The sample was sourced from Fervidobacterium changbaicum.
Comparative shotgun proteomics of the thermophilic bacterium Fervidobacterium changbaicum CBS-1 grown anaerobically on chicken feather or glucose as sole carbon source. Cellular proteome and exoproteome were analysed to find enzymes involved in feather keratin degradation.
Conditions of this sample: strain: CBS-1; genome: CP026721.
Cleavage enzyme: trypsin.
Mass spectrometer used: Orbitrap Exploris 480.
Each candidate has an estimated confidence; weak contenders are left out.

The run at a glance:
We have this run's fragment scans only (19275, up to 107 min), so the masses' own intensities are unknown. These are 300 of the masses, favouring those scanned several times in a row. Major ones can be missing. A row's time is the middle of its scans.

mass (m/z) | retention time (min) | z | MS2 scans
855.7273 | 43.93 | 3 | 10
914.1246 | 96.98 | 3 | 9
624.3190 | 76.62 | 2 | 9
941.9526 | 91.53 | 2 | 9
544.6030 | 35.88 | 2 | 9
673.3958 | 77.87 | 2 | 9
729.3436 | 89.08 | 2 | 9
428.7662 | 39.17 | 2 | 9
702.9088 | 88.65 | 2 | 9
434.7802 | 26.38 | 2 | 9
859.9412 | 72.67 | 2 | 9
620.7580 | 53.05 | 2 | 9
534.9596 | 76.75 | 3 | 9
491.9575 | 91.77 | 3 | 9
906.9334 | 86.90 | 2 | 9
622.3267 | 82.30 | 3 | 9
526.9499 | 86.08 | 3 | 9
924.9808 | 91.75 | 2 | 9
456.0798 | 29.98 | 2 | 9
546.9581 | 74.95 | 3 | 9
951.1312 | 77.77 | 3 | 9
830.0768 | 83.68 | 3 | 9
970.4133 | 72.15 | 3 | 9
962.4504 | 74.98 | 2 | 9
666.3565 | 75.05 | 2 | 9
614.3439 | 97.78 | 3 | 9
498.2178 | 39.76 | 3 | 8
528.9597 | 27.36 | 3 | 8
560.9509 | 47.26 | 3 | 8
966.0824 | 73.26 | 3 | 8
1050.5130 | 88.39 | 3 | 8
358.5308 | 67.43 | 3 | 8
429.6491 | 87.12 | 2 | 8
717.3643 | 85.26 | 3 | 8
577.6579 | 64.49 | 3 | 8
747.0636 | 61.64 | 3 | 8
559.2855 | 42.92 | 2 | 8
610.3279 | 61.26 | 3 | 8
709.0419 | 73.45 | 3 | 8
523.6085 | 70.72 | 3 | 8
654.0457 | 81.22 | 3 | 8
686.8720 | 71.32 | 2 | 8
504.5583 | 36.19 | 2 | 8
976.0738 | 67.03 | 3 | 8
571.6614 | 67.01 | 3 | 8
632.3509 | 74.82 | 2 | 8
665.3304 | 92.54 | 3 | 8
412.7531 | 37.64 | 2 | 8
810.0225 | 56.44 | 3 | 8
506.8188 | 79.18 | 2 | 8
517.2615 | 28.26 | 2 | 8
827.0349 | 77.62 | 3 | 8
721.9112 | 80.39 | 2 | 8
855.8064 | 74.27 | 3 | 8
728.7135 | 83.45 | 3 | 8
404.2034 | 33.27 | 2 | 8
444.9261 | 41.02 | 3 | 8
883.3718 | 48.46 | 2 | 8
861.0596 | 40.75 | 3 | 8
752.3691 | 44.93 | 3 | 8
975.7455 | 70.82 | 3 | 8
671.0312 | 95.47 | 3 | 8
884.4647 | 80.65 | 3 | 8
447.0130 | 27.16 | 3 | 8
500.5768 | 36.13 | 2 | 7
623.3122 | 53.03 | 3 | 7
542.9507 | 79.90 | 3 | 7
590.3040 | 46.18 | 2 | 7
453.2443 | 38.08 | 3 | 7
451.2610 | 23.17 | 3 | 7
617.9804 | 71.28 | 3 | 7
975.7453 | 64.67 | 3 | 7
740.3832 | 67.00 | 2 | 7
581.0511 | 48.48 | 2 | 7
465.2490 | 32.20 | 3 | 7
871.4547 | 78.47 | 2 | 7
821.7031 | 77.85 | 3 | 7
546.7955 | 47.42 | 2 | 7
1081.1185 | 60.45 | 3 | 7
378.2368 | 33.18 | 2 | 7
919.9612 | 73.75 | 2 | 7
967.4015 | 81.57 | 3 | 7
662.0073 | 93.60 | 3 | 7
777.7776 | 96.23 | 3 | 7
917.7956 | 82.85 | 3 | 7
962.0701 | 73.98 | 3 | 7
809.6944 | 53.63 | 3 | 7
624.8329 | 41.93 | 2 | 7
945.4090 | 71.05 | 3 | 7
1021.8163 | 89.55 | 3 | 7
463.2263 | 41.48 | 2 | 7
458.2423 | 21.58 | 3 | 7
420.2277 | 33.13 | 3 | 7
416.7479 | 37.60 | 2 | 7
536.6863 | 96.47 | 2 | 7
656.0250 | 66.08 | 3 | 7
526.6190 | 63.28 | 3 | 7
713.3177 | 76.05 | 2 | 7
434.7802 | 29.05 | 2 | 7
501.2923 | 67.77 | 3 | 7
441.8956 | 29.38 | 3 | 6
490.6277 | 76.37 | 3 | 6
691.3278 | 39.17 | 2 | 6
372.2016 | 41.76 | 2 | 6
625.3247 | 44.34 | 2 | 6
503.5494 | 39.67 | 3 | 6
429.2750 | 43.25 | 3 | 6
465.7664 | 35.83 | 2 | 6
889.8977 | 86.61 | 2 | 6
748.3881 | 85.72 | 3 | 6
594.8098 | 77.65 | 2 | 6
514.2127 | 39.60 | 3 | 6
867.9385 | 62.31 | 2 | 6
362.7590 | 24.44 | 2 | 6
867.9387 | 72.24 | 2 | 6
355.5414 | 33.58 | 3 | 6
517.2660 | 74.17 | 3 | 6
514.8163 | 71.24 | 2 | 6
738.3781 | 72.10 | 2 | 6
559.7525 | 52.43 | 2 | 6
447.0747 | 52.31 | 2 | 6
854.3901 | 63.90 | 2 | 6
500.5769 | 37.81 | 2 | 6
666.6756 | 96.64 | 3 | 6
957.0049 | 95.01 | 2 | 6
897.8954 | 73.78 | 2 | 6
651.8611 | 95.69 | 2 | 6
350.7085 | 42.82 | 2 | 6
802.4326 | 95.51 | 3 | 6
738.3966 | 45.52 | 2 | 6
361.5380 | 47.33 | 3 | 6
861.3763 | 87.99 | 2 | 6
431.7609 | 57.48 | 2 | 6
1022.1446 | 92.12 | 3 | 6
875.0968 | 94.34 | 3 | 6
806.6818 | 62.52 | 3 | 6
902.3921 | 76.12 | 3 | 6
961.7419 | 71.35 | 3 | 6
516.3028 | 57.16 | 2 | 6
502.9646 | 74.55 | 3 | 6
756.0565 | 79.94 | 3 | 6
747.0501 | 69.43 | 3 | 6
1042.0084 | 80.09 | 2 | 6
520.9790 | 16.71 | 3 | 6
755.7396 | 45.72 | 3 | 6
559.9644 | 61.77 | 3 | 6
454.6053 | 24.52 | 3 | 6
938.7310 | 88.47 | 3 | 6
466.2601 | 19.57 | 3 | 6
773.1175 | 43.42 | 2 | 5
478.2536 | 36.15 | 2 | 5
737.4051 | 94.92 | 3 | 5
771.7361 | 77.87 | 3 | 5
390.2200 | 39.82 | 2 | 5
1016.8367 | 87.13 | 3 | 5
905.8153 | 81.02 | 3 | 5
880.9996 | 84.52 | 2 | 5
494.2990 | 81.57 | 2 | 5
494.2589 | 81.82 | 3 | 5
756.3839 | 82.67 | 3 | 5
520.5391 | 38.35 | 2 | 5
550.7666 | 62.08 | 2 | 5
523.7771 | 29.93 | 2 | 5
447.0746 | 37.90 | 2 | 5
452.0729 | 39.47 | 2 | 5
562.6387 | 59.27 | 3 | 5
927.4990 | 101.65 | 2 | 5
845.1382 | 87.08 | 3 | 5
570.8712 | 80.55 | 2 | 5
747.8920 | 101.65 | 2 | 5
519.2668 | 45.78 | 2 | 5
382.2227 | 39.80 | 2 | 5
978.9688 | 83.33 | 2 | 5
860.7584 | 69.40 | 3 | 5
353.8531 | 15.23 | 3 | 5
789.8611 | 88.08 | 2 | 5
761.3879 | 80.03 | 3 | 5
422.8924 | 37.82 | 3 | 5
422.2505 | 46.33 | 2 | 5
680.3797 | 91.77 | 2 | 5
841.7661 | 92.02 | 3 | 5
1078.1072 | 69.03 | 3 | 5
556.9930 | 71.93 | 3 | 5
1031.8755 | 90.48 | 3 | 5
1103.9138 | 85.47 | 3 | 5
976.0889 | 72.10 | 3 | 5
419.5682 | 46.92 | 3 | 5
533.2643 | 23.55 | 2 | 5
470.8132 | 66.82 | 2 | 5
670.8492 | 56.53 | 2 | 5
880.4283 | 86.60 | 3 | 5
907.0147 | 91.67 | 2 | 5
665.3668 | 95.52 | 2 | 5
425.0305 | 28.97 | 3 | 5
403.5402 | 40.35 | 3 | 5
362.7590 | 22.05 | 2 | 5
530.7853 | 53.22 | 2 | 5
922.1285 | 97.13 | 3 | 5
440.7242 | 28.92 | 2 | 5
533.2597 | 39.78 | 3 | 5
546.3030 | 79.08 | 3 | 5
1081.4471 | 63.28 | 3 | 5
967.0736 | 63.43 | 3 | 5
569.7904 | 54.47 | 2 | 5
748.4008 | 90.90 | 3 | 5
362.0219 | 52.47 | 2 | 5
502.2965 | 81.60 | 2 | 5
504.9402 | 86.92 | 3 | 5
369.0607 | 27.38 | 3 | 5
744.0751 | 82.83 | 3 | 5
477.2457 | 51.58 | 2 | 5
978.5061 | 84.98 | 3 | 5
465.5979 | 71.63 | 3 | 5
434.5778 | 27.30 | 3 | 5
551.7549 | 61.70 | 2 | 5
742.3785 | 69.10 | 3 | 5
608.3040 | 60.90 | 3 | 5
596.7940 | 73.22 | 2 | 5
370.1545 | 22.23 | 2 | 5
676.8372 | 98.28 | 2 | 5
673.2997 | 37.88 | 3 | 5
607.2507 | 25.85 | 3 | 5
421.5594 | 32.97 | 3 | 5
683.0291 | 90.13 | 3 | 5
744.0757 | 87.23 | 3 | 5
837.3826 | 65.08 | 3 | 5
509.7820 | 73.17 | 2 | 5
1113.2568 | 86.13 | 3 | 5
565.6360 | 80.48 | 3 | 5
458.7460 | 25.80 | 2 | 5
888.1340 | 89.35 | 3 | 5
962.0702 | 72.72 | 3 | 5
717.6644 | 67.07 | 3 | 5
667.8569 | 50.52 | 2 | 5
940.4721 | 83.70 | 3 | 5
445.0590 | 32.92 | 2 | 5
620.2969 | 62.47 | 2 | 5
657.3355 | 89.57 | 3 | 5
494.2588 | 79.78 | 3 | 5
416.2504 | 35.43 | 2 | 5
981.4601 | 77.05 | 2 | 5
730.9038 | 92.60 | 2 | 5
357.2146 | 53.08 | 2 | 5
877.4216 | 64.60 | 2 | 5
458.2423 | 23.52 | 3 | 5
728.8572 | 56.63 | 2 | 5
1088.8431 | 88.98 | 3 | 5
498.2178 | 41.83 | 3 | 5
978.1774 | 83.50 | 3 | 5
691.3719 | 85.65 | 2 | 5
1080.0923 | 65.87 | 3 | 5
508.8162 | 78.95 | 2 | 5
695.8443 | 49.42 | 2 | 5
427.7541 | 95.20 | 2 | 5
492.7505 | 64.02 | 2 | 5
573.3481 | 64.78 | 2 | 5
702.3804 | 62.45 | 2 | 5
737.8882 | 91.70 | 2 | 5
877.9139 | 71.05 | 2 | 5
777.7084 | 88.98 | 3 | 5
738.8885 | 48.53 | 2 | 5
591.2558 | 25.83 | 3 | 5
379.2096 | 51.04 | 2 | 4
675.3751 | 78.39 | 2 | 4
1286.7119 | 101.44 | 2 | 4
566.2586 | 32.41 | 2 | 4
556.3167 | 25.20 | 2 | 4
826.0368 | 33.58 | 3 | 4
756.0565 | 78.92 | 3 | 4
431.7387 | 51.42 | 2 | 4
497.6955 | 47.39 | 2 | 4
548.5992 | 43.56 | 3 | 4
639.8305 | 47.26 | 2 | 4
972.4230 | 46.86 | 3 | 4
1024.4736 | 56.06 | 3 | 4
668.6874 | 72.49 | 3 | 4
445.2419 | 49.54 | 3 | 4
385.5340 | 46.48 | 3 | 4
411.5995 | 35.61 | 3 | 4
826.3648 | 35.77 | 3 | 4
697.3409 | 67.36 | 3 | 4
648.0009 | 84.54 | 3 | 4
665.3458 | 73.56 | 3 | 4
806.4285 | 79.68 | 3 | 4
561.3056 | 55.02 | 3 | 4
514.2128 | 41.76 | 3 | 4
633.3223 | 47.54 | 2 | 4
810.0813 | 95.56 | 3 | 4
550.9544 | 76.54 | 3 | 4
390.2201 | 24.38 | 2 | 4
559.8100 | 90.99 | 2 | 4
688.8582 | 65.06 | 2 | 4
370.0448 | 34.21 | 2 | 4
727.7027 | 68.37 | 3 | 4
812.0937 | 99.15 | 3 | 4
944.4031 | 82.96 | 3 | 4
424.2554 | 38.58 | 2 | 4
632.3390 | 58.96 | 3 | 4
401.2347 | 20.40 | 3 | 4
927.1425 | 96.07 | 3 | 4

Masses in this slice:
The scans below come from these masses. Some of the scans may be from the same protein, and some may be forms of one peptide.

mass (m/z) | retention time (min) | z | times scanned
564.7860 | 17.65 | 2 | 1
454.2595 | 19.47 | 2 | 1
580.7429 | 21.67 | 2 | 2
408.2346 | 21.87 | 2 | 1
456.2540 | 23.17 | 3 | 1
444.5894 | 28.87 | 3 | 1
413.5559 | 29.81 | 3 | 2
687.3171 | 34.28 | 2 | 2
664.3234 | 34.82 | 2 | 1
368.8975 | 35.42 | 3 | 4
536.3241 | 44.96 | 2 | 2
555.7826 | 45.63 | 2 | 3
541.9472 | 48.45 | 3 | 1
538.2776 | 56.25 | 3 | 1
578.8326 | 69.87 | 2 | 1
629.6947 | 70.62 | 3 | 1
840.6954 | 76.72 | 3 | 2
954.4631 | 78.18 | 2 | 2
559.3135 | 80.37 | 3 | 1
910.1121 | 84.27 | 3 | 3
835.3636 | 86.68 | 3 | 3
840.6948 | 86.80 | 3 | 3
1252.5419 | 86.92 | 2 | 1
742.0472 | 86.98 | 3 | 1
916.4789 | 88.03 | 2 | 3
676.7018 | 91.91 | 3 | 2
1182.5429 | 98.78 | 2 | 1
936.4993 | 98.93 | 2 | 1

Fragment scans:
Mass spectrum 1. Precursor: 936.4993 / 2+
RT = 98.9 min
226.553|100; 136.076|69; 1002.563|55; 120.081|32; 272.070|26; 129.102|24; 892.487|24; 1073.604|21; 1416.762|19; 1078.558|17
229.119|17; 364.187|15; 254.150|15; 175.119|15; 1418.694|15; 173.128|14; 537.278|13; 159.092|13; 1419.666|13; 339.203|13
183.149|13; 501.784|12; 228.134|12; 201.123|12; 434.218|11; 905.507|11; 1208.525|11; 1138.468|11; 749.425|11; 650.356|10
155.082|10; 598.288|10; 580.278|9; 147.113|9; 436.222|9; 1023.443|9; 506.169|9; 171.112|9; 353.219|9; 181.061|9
Peak assignments: 147.113 = y1; 434.218 = y4; 892.487 = y8; 1078.558 = y9; 1416.762 = y12; 229.119 = b2; 129.102 = y1-H2O; 201.123 = a2; 339.203 = internal QPL; 120.081 = F immonium; 159.092 = W immonium
Call: IDVQPLQWPTFLDATK [probable]
From: ABC transporter substrate-binding protein (CBS1_09695, A0ABX5QTY2)

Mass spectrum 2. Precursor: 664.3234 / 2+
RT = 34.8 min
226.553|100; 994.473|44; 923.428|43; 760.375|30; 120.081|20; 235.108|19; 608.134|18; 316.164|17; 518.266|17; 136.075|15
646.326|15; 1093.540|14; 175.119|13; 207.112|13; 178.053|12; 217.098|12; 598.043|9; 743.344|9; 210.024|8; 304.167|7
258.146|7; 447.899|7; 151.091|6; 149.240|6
Peak assignments: 175.119 = y1; 518.266 = y5; 646.326 = y6; 760.375 = y7; 923.428 = y8; 994.473 = y9; 1093.540 = y10; 235.108 = b2; 743.344 = y7-NH3; 217.098 = b2-H2O; 316.164 = b3-H2O; 207.112 = a2; 258.146 = internal SVA; 120.081 = F immonium; 136.075 = Y immonium
Call: FSVAYNQGNTAR [confident]

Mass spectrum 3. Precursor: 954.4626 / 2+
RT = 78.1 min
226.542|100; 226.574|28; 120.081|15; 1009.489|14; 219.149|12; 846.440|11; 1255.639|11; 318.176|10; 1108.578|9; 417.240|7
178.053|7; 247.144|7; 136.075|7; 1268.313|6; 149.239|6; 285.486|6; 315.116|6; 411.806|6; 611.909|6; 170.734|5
Peak assignments: 318.176 = y4; 417.240 = y5; 846.440 = y9; 1009.489 = y10; 1108.578 = y11; 1255.639 = y12; 247.144 = b2; 219.149 = a2; 120.081 = F immonium; 136.075 = Y immonium
Call: FVENYFVYSDVQVGGGK [probable]

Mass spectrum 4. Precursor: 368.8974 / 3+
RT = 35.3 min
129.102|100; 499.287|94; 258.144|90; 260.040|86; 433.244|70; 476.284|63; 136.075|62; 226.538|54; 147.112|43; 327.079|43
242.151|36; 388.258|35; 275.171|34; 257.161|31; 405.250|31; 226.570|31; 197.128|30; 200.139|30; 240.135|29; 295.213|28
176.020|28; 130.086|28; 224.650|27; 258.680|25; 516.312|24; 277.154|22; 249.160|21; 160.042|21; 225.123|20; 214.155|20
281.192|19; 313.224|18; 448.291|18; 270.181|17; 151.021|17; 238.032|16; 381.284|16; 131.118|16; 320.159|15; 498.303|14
Peak assignments: 147.112 = y1; 275.171 = y2; 388.258 = y3; 516.312 = y4; 200.139 = b2; 313.224 = b3; 476.284 = b4; 129.102 = y1-H2O; 130.086 = y1-NH3; 257.161 = y2-H2O; 258.144 = y2-NH3; 498.303 = y4-H2O; 499.287 = y4-NH3; 295.213 = b3-H2O; 448.291 = a4; 405.250 = internal KLY; 136.075 = Y immonium
Call: AKLYIQIQK [confident]
From: ABC transporter substrate-binding protein (CBS1_09695, A0ABX5QTY2)

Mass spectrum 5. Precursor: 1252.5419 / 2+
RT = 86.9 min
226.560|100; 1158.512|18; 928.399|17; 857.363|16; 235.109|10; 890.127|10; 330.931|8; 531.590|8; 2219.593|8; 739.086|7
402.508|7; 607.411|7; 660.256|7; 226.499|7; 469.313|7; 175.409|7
Peak assignments: 857.363 = y8; 928.399 = y9; 1158.512 = y11; 235.109 = b2
Call: YAFDYAMDNGVVMVASSGNDYSK [possible]

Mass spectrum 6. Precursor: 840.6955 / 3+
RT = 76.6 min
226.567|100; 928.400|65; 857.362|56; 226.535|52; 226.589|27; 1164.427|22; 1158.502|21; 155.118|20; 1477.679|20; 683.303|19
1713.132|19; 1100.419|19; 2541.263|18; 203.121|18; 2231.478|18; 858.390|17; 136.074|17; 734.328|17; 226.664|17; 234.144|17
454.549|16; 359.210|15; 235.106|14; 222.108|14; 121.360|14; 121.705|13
Peak assignments: 234.144 = y2; 683.303 = y6; 857.362 = y8; 928.400 = y9; 1158.502 = y11; 235.106 = b2; 1164.427 = b10; 136.074 = Y immonium
Call: YAFDYAM[Oxidation]DNGVVMVASSGNDYSK [probable]

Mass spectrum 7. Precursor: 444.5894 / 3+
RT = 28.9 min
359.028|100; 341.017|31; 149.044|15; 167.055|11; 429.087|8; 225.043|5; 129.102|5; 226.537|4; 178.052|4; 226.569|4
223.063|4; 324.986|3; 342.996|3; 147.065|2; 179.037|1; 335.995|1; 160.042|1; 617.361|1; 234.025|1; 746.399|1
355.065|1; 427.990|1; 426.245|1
Peak assignments: 617.361 = y5; 746.399 = y6
Call: KESLKEELSIR [possible]

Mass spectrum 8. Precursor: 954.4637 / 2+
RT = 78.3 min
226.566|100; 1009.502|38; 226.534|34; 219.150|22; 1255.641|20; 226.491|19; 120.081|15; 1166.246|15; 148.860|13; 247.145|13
The same precursor as scan 3 and at about the same time. Shared peaks include that scan's b2, y10 and y12.
Peak assignments: 1009.502 = y10; 1255.641 = y12; 247.145 = b2; 219.150 = a2; 120.081 = F immonium
Call: FVENYFVYSDVQVGGGK [possible]

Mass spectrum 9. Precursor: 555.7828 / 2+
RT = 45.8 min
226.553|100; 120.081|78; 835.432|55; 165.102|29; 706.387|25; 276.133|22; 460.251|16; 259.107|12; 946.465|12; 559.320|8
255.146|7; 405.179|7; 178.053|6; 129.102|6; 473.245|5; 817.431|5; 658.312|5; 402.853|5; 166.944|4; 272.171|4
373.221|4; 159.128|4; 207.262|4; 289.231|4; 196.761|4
Peak assignments: 272.171 = y2; 373.221 = y3; 460.251 = y4; 559.320 = y5; 706.387 = y6; 835.432 = y7; 276.133 = b2; 405.179 = b3; 255.146 = y2-NH3; 817.431 = y7-H2O; 946.465 = y8-NH3; 473.245 = y8-H2O^2; 259.107 = b2-NH3; 120.081 = F immonium
Call: FQEFVSTPR [confident]
From: ABC transporter substrate-binding protein (CBS1_09695, A0ABX5QTY2)

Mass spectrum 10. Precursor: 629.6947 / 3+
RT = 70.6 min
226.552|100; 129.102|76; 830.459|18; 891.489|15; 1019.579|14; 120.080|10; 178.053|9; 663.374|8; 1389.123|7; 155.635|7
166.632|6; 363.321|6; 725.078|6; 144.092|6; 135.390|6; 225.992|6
Peak assignments: 663.374 = y5; 891.489 = y7; 1019.579 = y8; 830.459 = y14^2; 120.080 = F immonium
Call: VKGVQENIKDLELVFR [probable]

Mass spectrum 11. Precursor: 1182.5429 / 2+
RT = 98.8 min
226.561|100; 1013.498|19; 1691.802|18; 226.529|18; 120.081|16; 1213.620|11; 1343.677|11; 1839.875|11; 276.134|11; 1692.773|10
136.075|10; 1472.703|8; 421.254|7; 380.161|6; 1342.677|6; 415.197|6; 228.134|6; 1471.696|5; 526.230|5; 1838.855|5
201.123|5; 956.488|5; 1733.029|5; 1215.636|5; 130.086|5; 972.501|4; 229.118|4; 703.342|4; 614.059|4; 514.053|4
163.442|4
Peak assignments: 421.254 = y3; 956.488 = y8; 1013.498 = y9; 1213.620 = y11; 1342.677 = y12; 1471.696 = y13; 1691.802 = y15; 1838.855 = y16; 526.230 = b4; 380.161 = b3-H2O; 120.081 = F immonium; 136.075 = Y immonium; 1472.703 = y13 isotope
Call: YSFQFGYEESIGYVTGDFVR [probable]
From: Phospho-sugar mutase (CBS1_03985, A0ABX5QRM6)

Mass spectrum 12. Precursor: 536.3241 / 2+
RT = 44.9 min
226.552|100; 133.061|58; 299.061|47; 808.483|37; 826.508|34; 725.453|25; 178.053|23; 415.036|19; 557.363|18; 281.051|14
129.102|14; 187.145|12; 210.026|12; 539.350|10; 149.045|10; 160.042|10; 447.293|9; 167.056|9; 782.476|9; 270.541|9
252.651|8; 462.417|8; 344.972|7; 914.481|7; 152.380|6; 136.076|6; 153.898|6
Peak assignments: -
Call: no peptide assigned

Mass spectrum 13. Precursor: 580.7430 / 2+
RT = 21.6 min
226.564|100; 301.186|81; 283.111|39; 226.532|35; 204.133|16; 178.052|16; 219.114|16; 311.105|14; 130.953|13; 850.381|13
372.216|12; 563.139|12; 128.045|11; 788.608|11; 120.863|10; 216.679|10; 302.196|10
Peak assignments: 204.133 = y2; 301.186 = y3; 850.381 = y8; 311.105 = b2; 283.111 = a2
Call: M[Oxidation]YMEM[Oxidation]AAPGK [possible]; alternatively M[Oxidation]YM[Oxidation]EMAAPGK [unlikely]
From: ABC transporter substrate-binding protein (CBS1_09695, A0ABX5QTY2)

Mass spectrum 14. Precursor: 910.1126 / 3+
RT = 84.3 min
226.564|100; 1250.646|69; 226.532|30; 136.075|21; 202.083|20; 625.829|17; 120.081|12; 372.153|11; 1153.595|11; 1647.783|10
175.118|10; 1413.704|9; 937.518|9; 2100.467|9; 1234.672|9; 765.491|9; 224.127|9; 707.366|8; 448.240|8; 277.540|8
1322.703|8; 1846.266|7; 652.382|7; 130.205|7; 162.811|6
Peak assignments: 175.118 = y1; 652.382 = y5; 937.518 = y8; 1153.595 = y10; 1250.646 = y11; 625.829 = y11^2; 1413.704 = y12; 707.366 = y12^2; 1647.783 = y14; 202.083 = b2; 372.153 = b4-H2O; 120.081 = F immonium; 136.075 = Y immonium
Call: NSTSLTFSSGVSFYPSEGDIQHVLR [probable]

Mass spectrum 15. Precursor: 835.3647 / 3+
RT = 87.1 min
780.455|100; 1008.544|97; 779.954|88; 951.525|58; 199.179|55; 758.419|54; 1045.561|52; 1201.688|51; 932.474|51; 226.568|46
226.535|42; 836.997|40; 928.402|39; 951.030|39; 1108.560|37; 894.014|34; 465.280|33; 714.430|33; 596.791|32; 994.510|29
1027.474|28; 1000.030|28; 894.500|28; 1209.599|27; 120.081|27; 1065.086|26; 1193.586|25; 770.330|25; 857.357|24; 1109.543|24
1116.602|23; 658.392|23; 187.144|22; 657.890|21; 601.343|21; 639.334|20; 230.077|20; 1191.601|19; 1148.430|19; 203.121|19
Against scan 6, the neutral mass is about 15.99 Da lighter. Shared peaks include scan 6's y8 and y9. Shifted by that mass: that scan's b10 to 1148.430.
Peak assignments: 770.330 = y7; 857.357 = y8; 928.402 = y9; 1027.474 = y10; 1148.430 = b10; 120.081 = F immonium
Call: YAFDYAMDNGVVMVASSGNDYSK [possible]

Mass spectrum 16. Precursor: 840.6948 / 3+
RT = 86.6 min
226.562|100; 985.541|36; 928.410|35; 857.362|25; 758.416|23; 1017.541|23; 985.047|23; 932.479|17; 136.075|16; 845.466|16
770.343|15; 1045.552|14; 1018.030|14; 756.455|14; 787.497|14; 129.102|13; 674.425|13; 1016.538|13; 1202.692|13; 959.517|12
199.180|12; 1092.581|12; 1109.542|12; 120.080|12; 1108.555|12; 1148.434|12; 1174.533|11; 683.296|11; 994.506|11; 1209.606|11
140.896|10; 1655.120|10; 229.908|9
The same precursor as scan 6, but 10 min later. A modification may sit on another residue here, which would move the fragments between the two sites. Recurring here: that scan's y6, y8 and y9.
Peak assignments: 683.296 = y6; 770.343 = y7; 857.362 = y8; 928.410 = y9; 1148.434 = b10; 129.102 = y1-H2O; 120.080 = F immonium; 136.075 = Y immonium
Call: YAFDYAMDNGVVM[Oxidation]VASSGNDYSK [possible]

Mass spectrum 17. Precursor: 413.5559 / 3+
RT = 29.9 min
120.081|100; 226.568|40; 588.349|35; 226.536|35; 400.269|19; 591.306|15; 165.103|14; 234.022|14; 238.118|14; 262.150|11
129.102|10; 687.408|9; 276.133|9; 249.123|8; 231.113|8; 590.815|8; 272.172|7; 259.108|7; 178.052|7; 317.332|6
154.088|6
Compared with scan 9, the neutral mass is about 128.09 Da heavier. Recurring here: that scan's b2. Moved by the same mass: that scan's y2 to 400.269 (y3 here), y4 to 588.349 (y5 here), y5 to 687.408 (y6 here).
Peak assignments: 400.269 = y3; 588.349 = y5; 687.408 = y6; 276.133 = b2; 129.102 = y1-H2O; 259.108 = b2-NH3; 120.081 = F immonium
Call: FQEFVSTPRK [probable]
From: ABC transporter substrate-binding protein (CBS1_09695, A0ABX5QTY2)

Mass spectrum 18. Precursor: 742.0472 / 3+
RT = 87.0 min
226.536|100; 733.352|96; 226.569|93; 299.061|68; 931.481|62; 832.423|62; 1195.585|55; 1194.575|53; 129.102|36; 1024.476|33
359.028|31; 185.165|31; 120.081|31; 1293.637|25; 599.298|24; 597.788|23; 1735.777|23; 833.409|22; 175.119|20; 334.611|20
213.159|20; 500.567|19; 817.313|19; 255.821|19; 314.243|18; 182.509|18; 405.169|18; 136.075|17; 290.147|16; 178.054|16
Peak assignments: 175.119 = y1; 290.147 = y2; 405.169 = y3; 733.352 = y6; 832.423 = y7; 931.481 = y8; 213.159 = b2; 1024.476 = b9; 1194.575 = b11; 597.788 = b11^2; 1293.637 = b12; 185.165 = a2; 1195.585 = b11 isotope
Call: VLLDAHMDEIGVVVTNIDDR [probable]

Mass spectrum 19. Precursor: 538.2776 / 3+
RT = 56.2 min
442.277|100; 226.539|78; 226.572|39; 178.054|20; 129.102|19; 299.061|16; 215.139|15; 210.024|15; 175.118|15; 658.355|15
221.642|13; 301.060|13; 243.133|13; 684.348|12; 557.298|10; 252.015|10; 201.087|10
Peak assignments: 175.118 = y1; 442.277 = y4; 221.642 = y4^2; 557.298 = y5; 658.355 = y6; 243.133 = b2; 684.348 = b6; 215.139 = a2; 201.087 = internal AE
Call: ELIEQAAAETDPAVR [probable]
From: ABC transporter substrate-binding protein (CBS1_09695, A0ABX5QTY2)

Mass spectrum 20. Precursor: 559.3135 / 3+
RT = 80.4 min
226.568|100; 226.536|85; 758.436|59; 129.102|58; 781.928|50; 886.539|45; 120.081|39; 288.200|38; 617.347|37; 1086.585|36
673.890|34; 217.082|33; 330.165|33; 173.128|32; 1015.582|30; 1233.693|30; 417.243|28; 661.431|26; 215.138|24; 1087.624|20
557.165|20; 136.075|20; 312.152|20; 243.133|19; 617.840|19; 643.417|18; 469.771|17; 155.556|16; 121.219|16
Peak assignments: 288.200 = y2; 417.243 = y3; 643.417 = y5; 758.436 = y6; 886.539 = y7; 1015.582 = y8; 1233.693 = y10; 617.347 = y10^2; 673.890 = y11^2; 781.928 = y13^2; 330.165 = b3; 173.128 = a2; 215.138 = internal EL-CO; 217.082 = internal SE; 243.133 = internal EL; 120.081 = F immonium
Call: LSELFAEKDILELR [confident]

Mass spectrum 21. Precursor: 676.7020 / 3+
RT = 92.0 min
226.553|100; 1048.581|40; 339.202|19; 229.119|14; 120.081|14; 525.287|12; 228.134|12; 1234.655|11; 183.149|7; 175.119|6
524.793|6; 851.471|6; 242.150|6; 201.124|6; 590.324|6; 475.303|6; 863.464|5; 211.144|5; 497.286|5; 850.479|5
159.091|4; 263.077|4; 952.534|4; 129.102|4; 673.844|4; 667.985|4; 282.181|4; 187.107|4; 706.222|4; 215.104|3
Relative to scan 1, the neutral mass is about 156.10 Da heavier. The peaks in common include scan 1's b2. Shifted by that mass: that scan's y4 to 590.324 (y5 here), y8 to 1048.581 (y9 here), y9 to 1234.655 (y10 here).
Peak assignments: 175.119 = y1; 475.303 = y4; 590.324 = y5; 850.479 = y7; 1048.581 = y9; 524.793 = y9^2; 1234.655 = y10; 229.119 = b2; 201.124 = a2; 339.202 = internal QPL; 120.081 = F immonium; 159.091 = W immonium
Call: IDVQPLQWPTFLDATKR [probable]
From: ABC transporter substrate-binding protein (CBS1_09695, A0ABX5QTY2)

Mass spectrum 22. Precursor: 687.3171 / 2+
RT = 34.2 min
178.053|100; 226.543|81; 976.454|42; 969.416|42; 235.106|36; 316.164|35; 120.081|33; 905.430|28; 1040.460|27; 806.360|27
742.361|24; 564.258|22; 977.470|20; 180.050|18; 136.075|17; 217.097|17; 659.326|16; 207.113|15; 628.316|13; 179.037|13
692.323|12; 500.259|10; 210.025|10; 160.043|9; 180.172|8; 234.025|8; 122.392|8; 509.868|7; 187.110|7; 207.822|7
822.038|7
Peak assignments: 564.258 = y5; 692.323 = y6; 806.360 = y7; 969.416 = y8; 1040.460 = y9; 235.106 = b2; 500.259 = y5-CH4SO; 628.316 = y6-CH4SO; 742.361 = y7-CH4SO; 905.430 = y8-CH4SO; 217.097 = b2-H2O; 316.164 = b3-H2O; 207.113 = a2; 120.081 = F immonium; 136.075 = Y immonium
Call: FSVAYNQGNM[Oxidation]AR [confident]
From: ABC transporter substrate-binding protein (CBS1_09695, A0ABX5QTY2)

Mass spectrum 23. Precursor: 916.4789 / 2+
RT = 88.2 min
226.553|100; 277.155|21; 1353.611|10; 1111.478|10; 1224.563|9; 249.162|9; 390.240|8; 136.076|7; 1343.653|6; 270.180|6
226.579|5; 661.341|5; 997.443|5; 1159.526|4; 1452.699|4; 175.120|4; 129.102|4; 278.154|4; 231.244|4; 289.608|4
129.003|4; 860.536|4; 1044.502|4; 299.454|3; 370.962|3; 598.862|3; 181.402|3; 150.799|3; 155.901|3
Peak assignments: 1044.502 = y9; 1159.526 = y10; 1343.653 = y12; 277.155 = b2; 390.240 = b3; 129.102 = y1-H2O; 249.162 = a2; 136.076 = Y immonium
Call: IYLVALDGYYGQELSK [probable]

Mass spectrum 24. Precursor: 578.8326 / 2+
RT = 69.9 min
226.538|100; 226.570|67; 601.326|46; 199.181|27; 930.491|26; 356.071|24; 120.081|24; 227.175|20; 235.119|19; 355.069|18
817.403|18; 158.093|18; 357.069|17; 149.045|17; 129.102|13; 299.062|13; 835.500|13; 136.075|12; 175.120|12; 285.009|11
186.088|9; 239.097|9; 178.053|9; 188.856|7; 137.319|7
Peak assignments: 175.120 = y1; 601.326 = y5; 817.403 = y7; 930.491 = y8; 227.175 = b2; 158.093 = y1-NH3; 199.181 = a2
Call: LLLTDPITDR [probable]

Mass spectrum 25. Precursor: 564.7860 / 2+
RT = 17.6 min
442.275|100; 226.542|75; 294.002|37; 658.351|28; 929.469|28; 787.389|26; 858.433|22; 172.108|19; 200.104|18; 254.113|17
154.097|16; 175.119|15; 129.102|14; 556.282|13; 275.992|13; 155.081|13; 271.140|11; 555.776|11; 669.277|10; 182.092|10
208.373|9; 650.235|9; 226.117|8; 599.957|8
Relative to scan 19, this peptide measures about 484.25 Da lighter. Recurring here: scan 19's y1, y4 and y6.
Peak assignments: 175.119 = y1; 442.275 = y4; 658.351 = y6; 787.389 = y7; 858.433 = y8; 929.469 = y9; 200.104 = b2; 271.140 = b3; 182.092 = b2-H2O; 254.113 = b3-NH3; 669.277 = b7-H2O; 172.108 = a2; 555.776 = precursor-H2O^2; 556.282 = precursor-H2O^2 isotope
Call: QAAAETDPAVR [confident]
From: ABC transporter substrate-binding protein (CBS1_09695, A0ABX5QTY2)

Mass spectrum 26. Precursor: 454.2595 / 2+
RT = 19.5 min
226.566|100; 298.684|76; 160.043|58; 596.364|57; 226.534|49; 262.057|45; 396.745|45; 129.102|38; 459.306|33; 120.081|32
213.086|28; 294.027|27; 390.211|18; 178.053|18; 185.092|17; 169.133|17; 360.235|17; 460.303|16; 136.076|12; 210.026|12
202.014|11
Peak assignments: 360.235 = y3; 459.306 = y4; 596.364 = y5; 298.684 = y5^2; 396.745 = y7^2; 213.086 = b2; 129.102 = y1-H2O; 185.092 = a2
Call: DPVHVGRK [confident]

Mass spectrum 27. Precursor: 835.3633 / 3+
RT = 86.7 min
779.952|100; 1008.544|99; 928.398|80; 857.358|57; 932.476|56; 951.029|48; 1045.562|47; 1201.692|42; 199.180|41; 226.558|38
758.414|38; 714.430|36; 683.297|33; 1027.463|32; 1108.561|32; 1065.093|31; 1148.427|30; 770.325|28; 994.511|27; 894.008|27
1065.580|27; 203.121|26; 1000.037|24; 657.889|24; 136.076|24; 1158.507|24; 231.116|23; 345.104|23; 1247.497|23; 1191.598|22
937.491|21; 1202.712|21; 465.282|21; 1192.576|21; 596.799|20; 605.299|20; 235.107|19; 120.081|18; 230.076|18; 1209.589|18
Against scan 6, the neutral mass is about 16.00 Da lighter. Recurring here: that scan's b2, y6, y8, y9 and y11. Shifted by that mass: scan 6's b10 to 1148.427.
Peak assignments: 683.297 = y6; 770.325 = y7; 857.358 = y8; 928.398 = y9; 1027.463 = y10; 1158.507 = y11; 235.107 = b2; 1148.427 = b10; 1247.497 = b11; 120.081 = F immonium; 136.076 = Y immonium
Call: YAFDYAMDNGVVMVASSGNDYSK [probable]

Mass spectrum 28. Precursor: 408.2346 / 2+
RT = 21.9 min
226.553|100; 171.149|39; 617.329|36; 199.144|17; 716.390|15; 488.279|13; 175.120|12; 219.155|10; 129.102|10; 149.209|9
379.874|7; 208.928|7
Peak assignments: 175.120 = y1; 488.279 = y4; 617.329 = y5; 716.390 = y6; 199.144 = b2; 171.149 = a2
Call: VVEEALR [probable]

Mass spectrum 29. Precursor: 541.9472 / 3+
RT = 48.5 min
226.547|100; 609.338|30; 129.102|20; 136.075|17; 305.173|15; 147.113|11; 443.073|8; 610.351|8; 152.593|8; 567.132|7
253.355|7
Peak assignments: 147.113 = y1; 609.338 = y5; 305.173 = y5^2; 129.102 = y1-H2O
Call: EKEKEEEIPFFAK [possible]

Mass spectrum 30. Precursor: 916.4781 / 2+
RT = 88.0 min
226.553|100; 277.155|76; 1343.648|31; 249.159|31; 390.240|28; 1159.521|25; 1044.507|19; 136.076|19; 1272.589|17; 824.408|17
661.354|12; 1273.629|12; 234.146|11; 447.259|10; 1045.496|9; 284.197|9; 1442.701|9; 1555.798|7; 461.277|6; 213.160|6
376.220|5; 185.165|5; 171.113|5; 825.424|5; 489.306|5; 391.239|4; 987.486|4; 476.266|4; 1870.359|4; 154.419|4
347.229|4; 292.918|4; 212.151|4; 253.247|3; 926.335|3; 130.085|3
The same precursor as scan 23 and at about the same time. The peaks in common include that scan's b2, b3, y9, y10 and y12.
Peak assignments: 234.146 = y2; 347.229 = y3; 476.266 = y4; 661.354 = y6; 824.408 = y7; 987.486 = y8; 1044.507 = y9; 1159.521 = y10; 1272.589 = y11; 1343.648 = y12; 1442.701 = y13; 1555.798 = y14; 277.155 = b2; 390.240 = b3; 489.306 = b4; 130.085 = y1-NH3; 249.159 = a2; 171.113 = internal VA; 185.165 = internal LV-CO; 213.160 = internal LV; 284.197 = internal LVA; 376.220 = internal YLV; 447.259 = internal YLVA; 136.076 = Y immonium
Call: IYLVALDGYYGQELSK [confident]

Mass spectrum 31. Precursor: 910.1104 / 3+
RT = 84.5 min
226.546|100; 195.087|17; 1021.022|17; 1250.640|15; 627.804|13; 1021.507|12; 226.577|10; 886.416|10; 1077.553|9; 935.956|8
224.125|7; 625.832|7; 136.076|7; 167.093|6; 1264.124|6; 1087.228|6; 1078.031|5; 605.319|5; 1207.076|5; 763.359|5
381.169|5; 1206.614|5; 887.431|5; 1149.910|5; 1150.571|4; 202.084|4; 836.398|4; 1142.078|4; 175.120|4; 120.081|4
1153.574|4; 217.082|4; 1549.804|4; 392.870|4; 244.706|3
Same precursor as scan 14 and at about the same time. Recurring here: that scan's b2, y1, y10, y11 and y11^2.
Peak assignments: 175.120 = y1; 1153.574 = y10; 1250.640 = y11; 625.832 = y11^2; 1264.124 = y23^2; 202.084 = b2; 120.081 = F immonium; 136.076 = Y immonium
Call: NSTSLTFSSGVSFYPSEGDIQHVLR [possible]

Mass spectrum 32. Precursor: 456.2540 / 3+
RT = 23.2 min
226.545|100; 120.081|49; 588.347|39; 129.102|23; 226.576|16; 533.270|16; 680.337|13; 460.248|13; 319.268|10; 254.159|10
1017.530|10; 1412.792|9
Peak assignments: 588.347 = y5; 533.270 = b4; 680.337 = b5; 129.102 = y1-H2O; 120.081 = F immonium
Call: KFQEFVSTPRK [probable]
From: ABC transporter substrate-binding protein (CBS1_09695, A0ABX5QTY2)

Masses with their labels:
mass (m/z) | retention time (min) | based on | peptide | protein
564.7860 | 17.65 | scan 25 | QAAAETDPAVR | ABC transporter substrate-binding protein (A0ABX5QTY2)
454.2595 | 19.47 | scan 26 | DPVHVGRK | -
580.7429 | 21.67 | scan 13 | M[Oxidation]YMEM[Oxidation]AAPGK (site uncertain) | ABC transporter substrate-binding protein (A0ABX5QTY2)
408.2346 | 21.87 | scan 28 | VVEEALR | -
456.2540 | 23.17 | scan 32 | KFQEFVSTPRK | ABC transporter substrate-binding protein (A0ABX5QTY2)
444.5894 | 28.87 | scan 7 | KESLKEELSIR (uncertain) | -
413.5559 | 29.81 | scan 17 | FQEFVSTPRK | ABC transporter substrate-binding protein (A0ABX5QTY2)
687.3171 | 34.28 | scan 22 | FSVAYNQGNM[Oxidation]AR | ABC transporter substrate-binding protein (A0ABX5QTY2)
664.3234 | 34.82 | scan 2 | FSVAYNQGNTAR | -
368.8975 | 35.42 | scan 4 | AKLYIQIQK | ABC transporter substrate-binding protein (A0ABX5QTY2)
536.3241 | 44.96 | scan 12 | unassigned | -
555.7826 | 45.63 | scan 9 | FQEFVSTPR | ABC transporter substrate-binding protein (A0ABX5QTY2)
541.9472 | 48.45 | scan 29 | EKEKEEEIPFFAK (uncertain) | -
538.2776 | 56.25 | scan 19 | ELIEQAAAETDPAVR | ABC transporter substrate-binding protein (A0ABX5QTY2)
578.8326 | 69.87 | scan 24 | LLLTDPITDR | -
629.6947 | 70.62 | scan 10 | VKGVQENIKDLELVFR | -
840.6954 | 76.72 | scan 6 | YAFDYAM[Oxidation]DNGVVMVASSGNDYSK | -
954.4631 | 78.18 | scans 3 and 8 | FVENYFVYSDVQVGGGK | -
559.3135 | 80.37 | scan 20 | LSELFAEKDILELR | -
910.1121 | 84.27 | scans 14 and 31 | NSTSLTFSSGVSFYPSEGDIQHVLR | -
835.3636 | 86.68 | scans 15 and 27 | YAFDYAMDNGVVMVASSGNDYSK | -
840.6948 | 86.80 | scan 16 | YAFDYAMDNGVVM[Oxidation]VASSGNDYSK (uncertain) | -
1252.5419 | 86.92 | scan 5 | YAFDYAMDNGVVMVASSGNDYSK (uncertain) | -
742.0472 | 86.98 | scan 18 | VLLDAHMDEIGVVVTNIDDR | -
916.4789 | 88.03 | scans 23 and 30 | IYLVALDGYYGQELSK | -
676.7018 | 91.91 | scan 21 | IDVQPLQWPTFLDATKR | ABC transporter substrate-binding protein (A0ABX5QTY2)
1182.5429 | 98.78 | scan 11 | YSFQFGYEESIGYVTGDFVR | Phospho-sugar mutase (A0ABX5QRM6)
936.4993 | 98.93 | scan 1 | IDVQPLQWPTFLDATK | ABC transporter substrate-binding protein (A0ABX5QTY2)

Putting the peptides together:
- Scans 1, 4, 9, 13, 17, 19, 21, 22, 25 and 32: 10 peptides of ABC transporter substrate-binding protein (CBS1_09695, A0ABX5QTY2). These scans cover residues 443-454, 463-472, 475-491, 529-539 and 548-571 of its 616 residues.